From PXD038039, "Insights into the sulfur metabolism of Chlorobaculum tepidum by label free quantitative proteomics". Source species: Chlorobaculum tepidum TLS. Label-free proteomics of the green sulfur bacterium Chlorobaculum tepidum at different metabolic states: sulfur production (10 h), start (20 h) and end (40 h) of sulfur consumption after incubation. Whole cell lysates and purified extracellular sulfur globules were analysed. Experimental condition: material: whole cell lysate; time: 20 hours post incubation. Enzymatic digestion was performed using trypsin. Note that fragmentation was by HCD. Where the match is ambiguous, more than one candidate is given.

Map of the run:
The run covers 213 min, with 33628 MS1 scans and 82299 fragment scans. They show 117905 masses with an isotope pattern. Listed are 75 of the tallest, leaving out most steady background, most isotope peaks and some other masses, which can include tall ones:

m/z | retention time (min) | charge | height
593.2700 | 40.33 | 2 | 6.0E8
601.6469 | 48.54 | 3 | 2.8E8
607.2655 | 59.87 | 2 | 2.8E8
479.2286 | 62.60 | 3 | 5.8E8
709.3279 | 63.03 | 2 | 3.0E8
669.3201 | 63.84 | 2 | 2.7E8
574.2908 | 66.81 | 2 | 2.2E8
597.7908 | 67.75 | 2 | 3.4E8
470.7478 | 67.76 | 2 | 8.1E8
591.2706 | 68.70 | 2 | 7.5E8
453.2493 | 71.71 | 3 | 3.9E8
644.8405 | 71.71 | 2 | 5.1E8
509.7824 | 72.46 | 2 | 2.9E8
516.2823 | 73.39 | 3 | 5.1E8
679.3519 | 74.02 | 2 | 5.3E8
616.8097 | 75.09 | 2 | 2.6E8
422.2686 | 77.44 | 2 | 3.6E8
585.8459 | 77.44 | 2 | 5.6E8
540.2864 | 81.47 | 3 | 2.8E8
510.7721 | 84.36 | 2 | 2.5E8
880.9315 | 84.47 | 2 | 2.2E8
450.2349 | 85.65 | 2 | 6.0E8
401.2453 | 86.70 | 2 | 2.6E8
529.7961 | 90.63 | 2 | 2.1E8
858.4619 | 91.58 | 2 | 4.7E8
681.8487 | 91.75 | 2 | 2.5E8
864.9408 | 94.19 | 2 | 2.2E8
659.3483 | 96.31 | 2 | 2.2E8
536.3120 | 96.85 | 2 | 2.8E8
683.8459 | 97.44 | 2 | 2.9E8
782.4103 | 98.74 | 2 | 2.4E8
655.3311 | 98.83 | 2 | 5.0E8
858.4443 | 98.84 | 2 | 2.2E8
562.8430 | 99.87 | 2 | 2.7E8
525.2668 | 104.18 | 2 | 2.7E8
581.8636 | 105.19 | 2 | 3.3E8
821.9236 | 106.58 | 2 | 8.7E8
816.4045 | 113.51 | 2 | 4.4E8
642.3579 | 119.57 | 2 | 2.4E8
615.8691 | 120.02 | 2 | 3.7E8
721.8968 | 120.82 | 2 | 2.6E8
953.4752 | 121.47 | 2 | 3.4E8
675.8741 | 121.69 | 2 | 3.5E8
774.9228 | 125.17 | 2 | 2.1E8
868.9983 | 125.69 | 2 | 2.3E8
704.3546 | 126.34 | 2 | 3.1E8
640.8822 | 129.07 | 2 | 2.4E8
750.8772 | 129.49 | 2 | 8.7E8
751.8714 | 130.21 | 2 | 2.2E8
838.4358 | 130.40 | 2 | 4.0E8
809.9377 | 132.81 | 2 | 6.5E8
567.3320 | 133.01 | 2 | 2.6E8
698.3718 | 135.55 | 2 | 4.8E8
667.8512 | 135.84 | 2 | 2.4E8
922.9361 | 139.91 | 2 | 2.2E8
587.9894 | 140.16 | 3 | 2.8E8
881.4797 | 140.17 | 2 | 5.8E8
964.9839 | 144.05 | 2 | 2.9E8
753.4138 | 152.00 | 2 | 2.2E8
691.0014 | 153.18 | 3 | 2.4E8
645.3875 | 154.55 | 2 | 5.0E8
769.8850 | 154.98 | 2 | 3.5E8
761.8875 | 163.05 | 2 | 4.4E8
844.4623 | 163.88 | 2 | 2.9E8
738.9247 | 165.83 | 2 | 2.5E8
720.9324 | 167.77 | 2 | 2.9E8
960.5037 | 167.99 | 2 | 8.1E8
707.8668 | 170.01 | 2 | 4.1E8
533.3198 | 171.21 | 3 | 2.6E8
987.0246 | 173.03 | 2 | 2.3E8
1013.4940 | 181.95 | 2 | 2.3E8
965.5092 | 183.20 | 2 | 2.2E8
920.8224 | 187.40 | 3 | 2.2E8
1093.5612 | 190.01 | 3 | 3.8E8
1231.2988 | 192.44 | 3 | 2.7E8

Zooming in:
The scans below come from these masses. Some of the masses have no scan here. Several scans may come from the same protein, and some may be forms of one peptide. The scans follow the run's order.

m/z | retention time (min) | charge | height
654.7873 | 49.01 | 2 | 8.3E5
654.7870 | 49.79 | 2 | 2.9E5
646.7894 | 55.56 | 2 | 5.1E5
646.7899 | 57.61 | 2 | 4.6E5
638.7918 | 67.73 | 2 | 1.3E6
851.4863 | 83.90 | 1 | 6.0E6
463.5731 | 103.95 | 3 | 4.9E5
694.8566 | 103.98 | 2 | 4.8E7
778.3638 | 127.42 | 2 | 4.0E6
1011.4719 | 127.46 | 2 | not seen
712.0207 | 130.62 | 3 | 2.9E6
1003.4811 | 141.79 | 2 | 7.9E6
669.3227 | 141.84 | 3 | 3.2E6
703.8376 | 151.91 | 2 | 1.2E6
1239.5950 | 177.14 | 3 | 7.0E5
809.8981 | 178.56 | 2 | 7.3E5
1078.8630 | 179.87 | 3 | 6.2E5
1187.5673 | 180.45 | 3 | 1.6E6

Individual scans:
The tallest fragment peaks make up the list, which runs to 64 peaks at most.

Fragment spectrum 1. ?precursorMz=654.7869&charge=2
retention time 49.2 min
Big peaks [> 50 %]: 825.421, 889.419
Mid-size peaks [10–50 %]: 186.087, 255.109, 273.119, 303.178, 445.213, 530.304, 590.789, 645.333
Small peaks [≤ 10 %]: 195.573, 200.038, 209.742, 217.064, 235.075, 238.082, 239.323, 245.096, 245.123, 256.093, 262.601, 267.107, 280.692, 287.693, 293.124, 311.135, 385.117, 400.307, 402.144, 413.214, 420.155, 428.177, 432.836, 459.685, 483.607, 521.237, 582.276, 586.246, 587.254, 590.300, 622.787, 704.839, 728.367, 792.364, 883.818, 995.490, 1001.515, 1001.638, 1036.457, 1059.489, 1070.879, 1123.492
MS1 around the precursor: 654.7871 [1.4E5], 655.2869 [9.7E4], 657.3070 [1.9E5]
Peptide: ANSM(+15.99)PM(+15.99)DNIQR
Reliability: 99%
Runners-up: n/a
From: Probable transcriptional regulatory protein CT1665 (CT1665, Q8KBW7)
Peak identities: 303.178 = y2, 530.304 = y4, 645.333 = y5, 792.364 = y6, 889.419 = y7, 445.213 = y7++, 1036.457 = y8, 1123.492 = y9, 186.087 = b2, 273.119 = b3, 420.155 = b4, 728.367 = y6-CH4SO, 825.421 = y7-CH4SO, 413.214 = y7-CH4SO++, 1059.489 = y9-CH4SO, 255.109 = b3-H2O, 256.093 = b3-NH3, 402.144 = b4-H2O, 245.123 = a3, 622.787 = p-CH4SO++, 217.064 = SM(+15.99)-H2O internal, 235.075 = SM(+15.99) internal, 245.096 = M(+15.99)P internal

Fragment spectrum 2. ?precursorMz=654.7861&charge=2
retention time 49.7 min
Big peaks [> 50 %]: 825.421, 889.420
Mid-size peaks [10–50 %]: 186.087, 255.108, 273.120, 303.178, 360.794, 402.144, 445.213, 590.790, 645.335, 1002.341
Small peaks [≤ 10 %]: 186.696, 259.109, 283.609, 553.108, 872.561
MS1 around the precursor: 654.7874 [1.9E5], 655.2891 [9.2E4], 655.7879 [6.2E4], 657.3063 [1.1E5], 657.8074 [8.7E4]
Same precursor as scan 1. Shared peaks include that scan's b2, b3, y2, y5, y7 and y7++.
Peptide: ANSM(+15.99)PM(+15.99)DNIQR
Reliability: 99%
Runners-up: n/a
From: Probable transcriptional regulatory protein CT1665 (CT1665, Q8KBW7)
Peak identities: 303.178 = y2, 645.335 = y5, 889.420 = y7, 445.213 = y7++, 186.087 = b2, 273.120 = b3, 825.421 = y7-CH4SO, 255.108 = b3-H2O, 402.144 = b4-H2O

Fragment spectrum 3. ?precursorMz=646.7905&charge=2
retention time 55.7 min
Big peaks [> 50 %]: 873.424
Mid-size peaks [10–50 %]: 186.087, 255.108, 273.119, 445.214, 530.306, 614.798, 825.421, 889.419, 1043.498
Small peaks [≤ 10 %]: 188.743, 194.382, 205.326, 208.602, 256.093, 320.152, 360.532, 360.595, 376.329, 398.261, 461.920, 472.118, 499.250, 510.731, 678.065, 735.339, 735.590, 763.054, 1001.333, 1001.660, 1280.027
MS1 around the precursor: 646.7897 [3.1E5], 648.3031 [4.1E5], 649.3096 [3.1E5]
Against scan 2, this peptide measures about 15.99 Da lighter. Recurring here: that scan's b2, b3, y7 and y7++.
Peptide: ANSMPM(+15.99)DNIQR
Reliability: 90%
Runners-up: n/a
From: Probable transcriptional regulatory protein CT1665 (CT1665, Q8KBW7)
Peak identities: 530.306 = y4, 889.419 = y7, 445.214 = y7++, 510.731 = y8++, 186.087 = b2, 273.119 = b3, 825.421 = y7-CH4SO, 1043.498 = y9-CH4SO, 255.108 = b3-H2O, 256.093 = b3-NH3

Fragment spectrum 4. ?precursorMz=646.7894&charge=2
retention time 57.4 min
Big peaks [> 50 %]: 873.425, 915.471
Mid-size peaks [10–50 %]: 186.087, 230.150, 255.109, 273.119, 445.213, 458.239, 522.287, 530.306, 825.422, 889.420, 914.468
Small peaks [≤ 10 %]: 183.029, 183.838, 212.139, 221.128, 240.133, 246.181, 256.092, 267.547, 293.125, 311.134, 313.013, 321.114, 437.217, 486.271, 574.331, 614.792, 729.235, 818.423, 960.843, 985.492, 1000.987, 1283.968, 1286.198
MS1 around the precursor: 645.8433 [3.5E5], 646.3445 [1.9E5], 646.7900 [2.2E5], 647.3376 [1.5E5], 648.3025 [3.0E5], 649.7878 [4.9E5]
Peptide: ANSMPM(+15.99)DNIQR
Reliability: 50%
Runners-up: ANSM(+15.99)PMDNIQR (confidence 40%)
Localization is not certain.
From: Probable transcriptional regulatory protein CT1665 (CT1665, Q8KBW7)
Peak identities for the leading candidate: 530.306 = y4, 889.420 = y7, 445.213 = y7++, 186.087 = b2, 273.119 = b3, 825.422 = y7-CH4SO, 255.109 = b3-H2O, 256.092 = b3-NH3, 614.792 = p-CH4SO++

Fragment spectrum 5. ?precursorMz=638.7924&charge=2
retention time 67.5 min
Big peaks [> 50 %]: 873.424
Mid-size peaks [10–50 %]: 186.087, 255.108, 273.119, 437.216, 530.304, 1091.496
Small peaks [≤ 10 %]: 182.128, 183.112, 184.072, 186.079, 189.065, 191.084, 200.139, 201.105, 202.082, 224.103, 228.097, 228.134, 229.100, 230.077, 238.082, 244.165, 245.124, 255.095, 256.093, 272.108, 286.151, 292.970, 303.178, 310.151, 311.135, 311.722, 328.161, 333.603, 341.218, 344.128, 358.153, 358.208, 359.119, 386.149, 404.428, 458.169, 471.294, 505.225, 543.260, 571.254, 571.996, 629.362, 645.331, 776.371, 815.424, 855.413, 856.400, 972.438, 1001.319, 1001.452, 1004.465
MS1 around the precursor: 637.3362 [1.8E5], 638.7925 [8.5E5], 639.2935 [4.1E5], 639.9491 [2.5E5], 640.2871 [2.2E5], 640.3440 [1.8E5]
Against scan 3, this peptide measures about 16.00 Da lighter. Shared peaks include that scan's b2, b3 and y4. Shifted by that mass, divided by the ion's charge: scan 3's y7 to 873.424, y7++ to 437.216.
Peptide: ANSMPMDNIQR
Reliability: 99%
Runners-up: n/a
From: Probable transcriptional regulatory protein CT1665 (CT1665, Q8KBW7)
Peak identities: 303.178 = y2, 530.304 = y4, 645.331 = y5, 776.371 = y6, 873.424 = y7, 437.216 = y7++, 1004.465 = y8, 1091.496 = y9, 186.087 = b2, 273.119 = b3, 286.151 = y2-NH3, 855.413 = y7-H2O, 856.400 = y7-NH3, 255.108 = b3-H2O, 256.093 = b3-NH3, 386.149 = b4-H2O, 245.124 = a3, 184.072 = NS-H2O internal, 200.139 = NI-CO internal, 201.105 = MP-CO internal, 202.082 = NS internal, 228.134 = NI internal, 229.100 = MP internal, 230.077 = DN internal, 344.128 = PMD internal, 458.169 = PMDN internal, 571.254 = PMDNI internal

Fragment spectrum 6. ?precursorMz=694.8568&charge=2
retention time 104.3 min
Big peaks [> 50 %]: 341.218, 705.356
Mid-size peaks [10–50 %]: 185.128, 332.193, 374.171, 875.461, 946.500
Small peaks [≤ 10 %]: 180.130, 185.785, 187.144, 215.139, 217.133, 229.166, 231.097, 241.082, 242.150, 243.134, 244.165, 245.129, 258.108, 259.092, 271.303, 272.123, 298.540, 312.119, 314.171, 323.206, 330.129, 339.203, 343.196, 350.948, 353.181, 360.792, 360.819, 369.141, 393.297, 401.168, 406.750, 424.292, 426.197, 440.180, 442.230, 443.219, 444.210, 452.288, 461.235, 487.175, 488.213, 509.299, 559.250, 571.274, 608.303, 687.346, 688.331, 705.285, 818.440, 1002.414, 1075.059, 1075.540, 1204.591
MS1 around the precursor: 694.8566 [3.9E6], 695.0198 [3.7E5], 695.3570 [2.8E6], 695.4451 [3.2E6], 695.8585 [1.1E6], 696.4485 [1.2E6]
Peptide: ALEEAGIPFENAK
Reliability: 99%
Runners-up: n/a
From: Probable transcriptional regulatory protein CT1665 (CT1665, Q8KBW7)
Peak identities: 332.193 = y3, 461.235 = y4, 608.303 = y5, 705.356 = y6, 353.181 = y6++, 818.440 = y7, 875.461 = y8, 946.500 = y9, 1075.540 = y10, 1204.591 = y11, 185.128 = b2, 314.171 = b3, 571.274 = b6, 444.210 = y4-NH3, 687.346 = y6-H2O, 688.331 = y6-NH3, 215.139 = LE-CO internal, 217.133 = PF-CO internal, 231.097 = EE-CO internal, 241.082 = EE-H2O internal, 242.150 = AGI internal, 243.134 = LE internal, 245.129 = PF internal, 258.108 = EAG internal, 259.092 = EE internal, 312.119 = EEA-H2O internal, 330.129 = EEA internal, 339.203 = AGIP internal, 374.171 = PFE internal, 488.213 = PFEN internal, 559.250 = PFENA internal

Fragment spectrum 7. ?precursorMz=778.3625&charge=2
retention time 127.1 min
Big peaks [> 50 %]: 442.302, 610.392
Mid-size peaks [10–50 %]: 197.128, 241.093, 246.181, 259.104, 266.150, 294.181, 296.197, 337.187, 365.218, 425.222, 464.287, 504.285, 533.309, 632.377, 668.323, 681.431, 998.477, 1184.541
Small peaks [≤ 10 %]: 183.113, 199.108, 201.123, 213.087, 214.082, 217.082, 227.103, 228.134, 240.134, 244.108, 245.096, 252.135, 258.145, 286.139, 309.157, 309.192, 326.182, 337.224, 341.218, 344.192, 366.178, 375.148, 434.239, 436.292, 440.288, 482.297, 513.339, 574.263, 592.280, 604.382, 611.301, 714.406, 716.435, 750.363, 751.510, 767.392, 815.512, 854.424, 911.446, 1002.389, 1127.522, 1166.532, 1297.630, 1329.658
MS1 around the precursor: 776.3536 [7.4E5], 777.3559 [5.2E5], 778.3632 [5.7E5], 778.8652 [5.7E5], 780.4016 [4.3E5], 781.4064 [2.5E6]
Peptide: GGGSLGESGSVGWMFK
Reliability: 99%
Runners-up: n/a
From: Probable transcriptional regulatory protein CT1665 (CT1665, Q8KBW7)
Peak identities: 294.181 = y2, 425.222 = y3, 611.301 = y4, 668.323 = y5, 767.392 = y6, 854.424 = y7, 911.446 = y8, 998.477 = y9, 1127.522 = y10, 1184.541 = y11, 1297.630 = y12, 259.104 = b4, 750.363 = y6-NH3, 1166.532 = y11-H2O, 241.093 = b4-H2O, 240.134 = GSL-H2O internal, 258.145 = GSL internal, 375.148 = GWM internal
Probably co-isolated: LGDPETQVVLPM(+15.99)LK, 2+, precursor 778.42. Ions: 286.139 = b3, 504.285 = y4, 716.435 = y6, 815.512 = y7

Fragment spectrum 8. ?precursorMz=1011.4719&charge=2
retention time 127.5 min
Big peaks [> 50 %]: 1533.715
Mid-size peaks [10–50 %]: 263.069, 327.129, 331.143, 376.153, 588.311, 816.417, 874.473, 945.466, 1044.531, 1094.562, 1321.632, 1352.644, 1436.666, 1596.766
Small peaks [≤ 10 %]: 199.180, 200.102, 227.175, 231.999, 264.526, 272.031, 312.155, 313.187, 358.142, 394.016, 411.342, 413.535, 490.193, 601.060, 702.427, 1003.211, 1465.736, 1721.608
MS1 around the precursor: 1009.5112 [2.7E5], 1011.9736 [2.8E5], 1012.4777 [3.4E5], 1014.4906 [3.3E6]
Peptide: IDM(+15.99)IPDNYVELDVENAR
Reliability: 90%
Runners-up: n/a
From: Probable transcriptional regulatory protein CT1665 (CT1665, Q8KBW7)
Peak identities: 588.311 = y5, 816.417 = y7, 945.466 = y8, 1044.531 = y9, 1321.632 = y11, 1436.666 = y12, 376.153 = b3, 1533.715 = b13, 312.155 = b3-CH4SO, 358.142 = b3-H2O, 263.069 = DM(+15.99) internal, 327.129 = PDN internal, 490.193 = PDNY internal

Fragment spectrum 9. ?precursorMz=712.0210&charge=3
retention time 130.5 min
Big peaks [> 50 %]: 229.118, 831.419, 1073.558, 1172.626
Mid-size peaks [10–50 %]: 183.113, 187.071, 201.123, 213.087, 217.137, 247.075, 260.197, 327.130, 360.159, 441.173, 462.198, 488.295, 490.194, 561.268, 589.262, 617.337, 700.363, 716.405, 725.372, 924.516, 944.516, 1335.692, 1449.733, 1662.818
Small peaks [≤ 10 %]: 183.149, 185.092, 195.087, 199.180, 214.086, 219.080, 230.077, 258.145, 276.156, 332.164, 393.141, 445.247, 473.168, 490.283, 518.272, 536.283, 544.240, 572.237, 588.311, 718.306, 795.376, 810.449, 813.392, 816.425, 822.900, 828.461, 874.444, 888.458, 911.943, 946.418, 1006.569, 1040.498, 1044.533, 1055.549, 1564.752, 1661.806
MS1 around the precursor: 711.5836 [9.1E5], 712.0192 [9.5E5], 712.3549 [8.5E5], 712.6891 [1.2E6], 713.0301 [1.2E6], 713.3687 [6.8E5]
Peptide: IDMIPDNYVELDVENARK
Reliability: 99%
Runners-up: n/a
From: Probable transcriptional regulatory protein CT1665 (CT1665, Q8KBW7)
Peak identities: 488.295 = y4, 617.337 = y5, 716.405 = y6, 944.516 = y8, 1073.558 = y9, 1172.626 = y10, 1335.692 = y11, 1449.733 = y12, 725.372 = y12++, 1564.752 = y13, 1661.806 = y14, 229.118 = b2, 360.159 = b3, 1055.549 = y9-H2O, 822.900 = y14-NH3++, 201.123 = a2, 332.164 = a3, 185.092 = PD-CO internal, 213.087 = PD internal, 219.080 = DM-CO internal, 230.077 = DN internal, 247.075 = DM internal, 327.130 = PDN internal, 393.141 = DNY internal, 490.194 = PDNY internal, 589.262 = PDNYV internal, 718.306 = PDNYVE internal, 1662.818 = y14 M+1

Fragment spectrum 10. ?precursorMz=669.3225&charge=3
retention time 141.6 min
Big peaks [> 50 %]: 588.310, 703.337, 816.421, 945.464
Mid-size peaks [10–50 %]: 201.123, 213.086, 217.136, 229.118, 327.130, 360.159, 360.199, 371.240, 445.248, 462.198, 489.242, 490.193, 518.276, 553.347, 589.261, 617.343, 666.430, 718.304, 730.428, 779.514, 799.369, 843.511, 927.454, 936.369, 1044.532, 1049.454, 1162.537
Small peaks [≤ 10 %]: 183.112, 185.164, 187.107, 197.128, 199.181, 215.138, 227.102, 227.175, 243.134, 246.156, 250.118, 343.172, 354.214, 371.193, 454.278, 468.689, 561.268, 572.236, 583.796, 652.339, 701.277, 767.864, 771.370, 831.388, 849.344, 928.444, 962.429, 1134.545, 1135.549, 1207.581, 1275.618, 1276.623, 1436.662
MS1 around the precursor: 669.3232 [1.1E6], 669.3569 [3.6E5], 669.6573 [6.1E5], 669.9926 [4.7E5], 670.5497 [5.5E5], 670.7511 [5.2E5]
Relative to scan 8, the neutral mass is about 15.98 Da lighter. The peaks in common include that scan's y5, y7, y8, y9 and y12.
Peptide: IDMIPDNYVELDVENAR
Reliability: 99%
Runners-up: n/a
From: Probable transcriptional regulatory protein CT1665 (CT1665, Q8KBW7)
Peak identities: 246.156 = y2, 360.199 = y3, 489.242 = y4, 588.310 = y5, 703.337 = y6, 816.421 = y7, 945.464 = y8, 1044.532 = y9, 1436.662 = y12, 229.118 = b2, 360.159 = b3, 799.369 = b7, 962.429 = b8, 343.172 = y3-NH3, 927.454 = y8-H2O, 928.444 = y8-NH3, 201.123 = a2, 771.370 = a7, 213.086 = PD internal, 215.138 = EL-CO internal, 243.134 = EL internal, 327.130 = PDN internal, 490.193 = PDNY internal, 589.261 = PDNYV internal, 718.304 = PDNYVE internal
Probably co-isolated: YEERQDDLIILVM(+15.99)PVR, 3+, precursor 669.02. Ions: 371.240 = y3, 518.276 = y4, 617.343 = y5, 730.428 = y6, 843.511 = y7, 936.369 = b7, 1049.454 = b8, 1162.537 = b9, 1275.618 = b10

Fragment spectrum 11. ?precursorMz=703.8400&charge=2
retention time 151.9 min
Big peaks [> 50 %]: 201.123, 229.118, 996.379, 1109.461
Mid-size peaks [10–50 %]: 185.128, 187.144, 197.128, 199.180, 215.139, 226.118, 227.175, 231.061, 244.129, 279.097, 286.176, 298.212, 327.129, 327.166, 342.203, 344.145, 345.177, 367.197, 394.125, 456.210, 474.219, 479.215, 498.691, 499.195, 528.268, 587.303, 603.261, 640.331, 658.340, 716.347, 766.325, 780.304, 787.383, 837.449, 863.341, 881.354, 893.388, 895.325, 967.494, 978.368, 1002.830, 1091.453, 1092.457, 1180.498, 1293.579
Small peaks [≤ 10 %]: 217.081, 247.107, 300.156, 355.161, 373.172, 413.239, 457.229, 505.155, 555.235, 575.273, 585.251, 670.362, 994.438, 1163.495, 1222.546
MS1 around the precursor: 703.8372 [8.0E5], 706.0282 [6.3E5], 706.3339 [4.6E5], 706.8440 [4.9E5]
Peptide: LAIDTARANSM(+15.99)PM
Reliability: 85%
Runners-up: LAIDTARANSMPM(+15.99) (confidence 10%)
Localization is not certain.
From: Probable transcriptional regulatory protein CT1665 (CT1665, Q8KBW7)
Peak identities for the leading candidate: 247.107 = y2, 893.388 = y8, 994.438 = y9, 1109.461 = y10, 555.235 = y10++, 1222.546 = y11, 1293.579 = y12, 185.128 = b2, 298.212 = b3, 413.239 = b4, 1091.453 = y10-H2O, 603.261 = y11-NH3++, 1092.457 = y10-H2O M+1

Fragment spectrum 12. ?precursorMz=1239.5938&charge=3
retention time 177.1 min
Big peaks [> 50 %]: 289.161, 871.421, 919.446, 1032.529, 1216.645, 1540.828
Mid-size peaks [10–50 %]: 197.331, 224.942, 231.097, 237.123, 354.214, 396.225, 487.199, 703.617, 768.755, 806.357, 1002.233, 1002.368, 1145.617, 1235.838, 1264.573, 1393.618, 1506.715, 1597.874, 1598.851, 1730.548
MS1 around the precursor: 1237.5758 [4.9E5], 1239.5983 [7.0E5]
Peptide: RGTGELEGATYEEITYEGYGPGGIAIIIETATDNR
Reliability: 90%
Runners-up: n/a
From: Probable transcriptional regulatory protein CT1665 (CT1665, Q8KBW7)
Peak identities: 289.161 = y2, 806.357 = y7, 919.446 = y8, 1032.529 = y9, 1145.617 = y10, 1216.645 = y11, 1540.828 = y15, 1597.874 = y16, 871.421 = b9, 1264.573 = b12, 1393.618 = b13, 1506.715 = b14, 231.097 = ET internal, 396.225 = PGGIA internal

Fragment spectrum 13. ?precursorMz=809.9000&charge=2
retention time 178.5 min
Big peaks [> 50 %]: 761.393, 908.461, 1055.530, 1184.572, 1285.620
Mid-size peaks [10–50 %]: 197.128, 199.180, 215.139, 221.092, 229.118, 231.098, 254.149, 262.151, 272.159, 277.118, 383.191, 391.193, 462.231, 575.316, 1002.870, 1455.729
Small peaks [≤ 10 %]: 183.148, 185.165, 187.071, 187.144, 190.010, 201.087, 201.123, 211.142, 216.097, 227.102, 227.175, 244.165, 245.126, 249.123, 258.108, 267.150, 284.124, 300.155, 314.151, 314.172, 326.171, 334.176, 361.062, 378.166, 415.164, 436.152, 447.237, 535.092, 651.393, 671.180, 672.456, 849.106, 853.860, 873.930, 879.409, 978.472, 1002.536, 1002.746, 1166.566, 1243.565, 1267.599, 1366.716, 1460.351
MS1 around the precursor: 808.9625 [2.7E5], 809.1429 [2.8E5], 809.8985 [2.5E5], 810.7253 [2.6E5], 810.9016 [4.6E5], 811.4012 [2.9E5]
Peptide: YGLTEFFWLAESR
Reliability: 99%
Runners-up: n/a
From: Uncharacterized protein (CT1273, Q8KCY4)
Peak identities: 262.151 = y2, 391.193 = y3, 462.231 = y4, 575.316 = y5, 761.393 = y6, 908.461 = y7, 1055.530 = y8, 1184.572 = y9, 1285.620 = y10, 1455.729 = y12, 221.092 = b2, 334.176 = b3, 245.126 = y2-NH3, 1166.566 = y9-H2O, 1267.599 = y10-H2O, 187.144 = LT-CO internal, 197.128 = LT-H2O internal, 201.087 = AE internal, 215.139 = LT internal, 231.098 = TE internal, 249.123 = EF-CO internal, 254.149 = GLT-H2O internal, 272.159 = GLT internal, 277.118 = EF internal, 314.172 = LAE internal, 378.166 = TEF internal, 447.237 = FWL internal

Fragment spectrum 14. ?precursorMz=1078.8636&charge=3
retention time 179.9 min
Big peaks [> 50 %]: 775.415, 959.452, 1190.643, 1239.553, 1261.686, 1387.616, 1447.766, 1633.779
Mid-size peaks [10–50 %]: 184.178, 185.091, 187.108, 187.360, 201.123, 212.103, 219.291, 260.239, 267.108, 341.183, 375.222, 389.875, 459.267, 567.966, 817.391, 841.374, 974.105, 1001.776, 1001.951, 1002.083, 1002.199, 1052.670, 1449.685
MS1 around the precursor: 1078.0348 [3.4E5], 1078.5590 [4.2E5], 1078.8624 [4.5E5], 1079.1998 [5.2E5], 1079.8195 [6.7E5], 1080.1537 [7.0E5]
Peptide: IAGM(+15.99)LLDDNPLFGINPSAYYNYSEAIVEK as its M+1 isotope
Reliability: 60%
Runners-up: another sequence or form (confidence 40%)
From: Uncharacterized protein (CT1273, Q8KCY4), if the peptide is right
Peak identities: 375.222 = y3, 775.415 = y7, 1449.685 = y12, 1633.779 = y14, 817.391 = y14++, 959.452 = b9

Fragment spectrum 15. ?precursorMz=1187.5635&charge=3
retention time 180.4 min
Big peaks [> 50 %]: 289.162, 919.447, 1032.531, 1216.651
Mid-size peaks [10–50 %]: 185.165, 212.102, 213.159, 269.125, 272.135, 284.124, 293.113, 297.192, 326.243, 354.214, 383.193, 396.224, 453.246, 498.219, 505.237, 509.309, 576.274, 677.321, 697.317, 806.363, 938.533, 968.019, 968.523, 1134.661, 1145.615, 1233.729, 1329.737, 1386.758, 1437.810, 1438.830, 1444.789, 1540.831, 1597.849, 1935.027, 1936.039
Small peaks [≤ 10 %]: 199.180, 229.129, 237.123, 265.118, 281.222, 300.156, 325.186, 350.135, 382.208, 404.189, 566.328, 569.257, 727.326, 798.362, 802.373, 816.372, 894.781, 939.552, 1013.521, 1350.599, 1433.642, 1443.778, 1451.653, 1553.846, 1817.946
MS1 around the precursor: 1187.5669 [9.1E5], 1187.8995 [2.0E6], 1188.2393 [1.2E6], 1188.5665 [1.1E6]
Compared with scan 12, this peptide measures about 156.09 Da lighter. Shared peaks include scan 12's y2, y7, y8, y9, y10, y11, y15 and y16. Moved by the same mass: scan 12's b14 to 1350.599 (b13 here).
Peptide: GTGELEGATYEEITYEGYGPGGIAIIIETATDNR
Reliability: 99%
Runners-up: n/a
From: Probable transcriptional regulatory protein CT1665 (CT1665, Q8KBW7)
Peak identities: 289.162 = y2, 404.189 = y3, 505.237 = y4, 576.274 = y5, 677.321 = y6, 806.363 = y7, 919.447 = y8, 1032.531 = y9, 1145.615 = y10, 1216.651 = y11, 1329.737 = y12, 1386.758 = y13, 1443.778 = y14, 1540.831 = y15, 1597.849 = y16, 1817.946 = y18, 816.372 = b9, 1350.599 = b13, 1451.653 = b14, 272.135 = y2-NH3, 569.257 = b6-H2O, 697.317 = b8-H2O, 798.362 = b9-H2O, 1433.642 = b14-H2O, 212.102 = GPG internal, 237.123 = TY-CO internal, 265.118 = TY internal, 269.125 = GPGG internal, 293.113 = YE internal, 300.156 = GEL internal, 325.186 = PGGI internal, 350.135 = YEG internal, 396.224 = PGGIA internal, 509.309 = PGGIAI internal, 1444.789 = y14 M+1

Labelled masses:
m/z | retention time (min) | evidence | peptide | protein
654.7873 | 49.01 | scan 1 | ANSM(+15.99)PM(+15.99)DNIQR | CT1665
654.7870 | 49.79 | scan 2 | ANSM(+15.99)PM(+15.99)DNIQR | CT1665
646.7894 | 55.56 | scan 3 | ANSMPM(+15.99)DNIQR | CT1665
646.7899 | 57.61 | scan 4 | ANSMPM(+15.99)DNIQR (site uncertain) | CT1665
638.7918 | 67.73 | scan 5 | ANSMPMDNIQR | CT1665
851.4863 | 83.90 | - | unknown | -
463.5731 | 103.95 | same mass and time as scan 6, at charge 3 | ALEEAGIPFENAK | CT1665
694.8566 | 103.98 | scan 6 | ALEEAGIPFENAK | CT1665
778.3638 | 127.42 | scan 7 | GGGSLGESGSVGWMFK | CT1665
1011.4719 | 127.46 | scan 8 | IDM(+15.99)IPDNYVELDVENAR | CT1665
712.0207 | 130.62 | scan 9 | IDMIPDNYVELDVENARK | CT1665
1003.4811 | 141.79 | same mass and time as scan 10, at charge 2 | IDMIPDNYVELDVENAR | CT1665
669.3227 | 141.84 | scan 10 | IDMIPDNYVELDVENAR | CT1665
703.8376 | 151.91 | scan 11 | LAIDTARANSM(+15.99)PM (site uncertain) | CT1665
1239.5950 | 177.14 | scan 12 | RGTGELEGATYEEITYEGYGPGGIAIIIETATDNR | CT1665
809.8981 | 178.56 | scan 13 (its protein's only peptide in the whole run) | YGLTEFFWLAESR | Uncharacterized protein (Q8KCY4) (rests on one peptide)
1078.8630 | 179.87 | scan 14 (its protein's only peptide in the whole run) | IAGM(+15.99)LLDDNPLFGINPSAYYNYSEAIVEK as its M+1 isotope (uncertain) | Uncharacterized protein (Q8KCY4), if the peptide is right (rests on one peptide)
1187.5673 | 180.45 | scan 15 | GTGELEGATYEEITYEGYGPGGIAIIIETATDNR | CT1665

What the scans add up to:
- Scans 1, 2, 3, 4, 5, 6, 7, 8, 9, 10, 11, 12 and 15: 8 peptides of Probable transcriptional regulatory protein CT1665 (CT1665, Q8KBW7). These scans cover residues 51-68, 72-106, 120-135 and 187-217 of its 251 residues.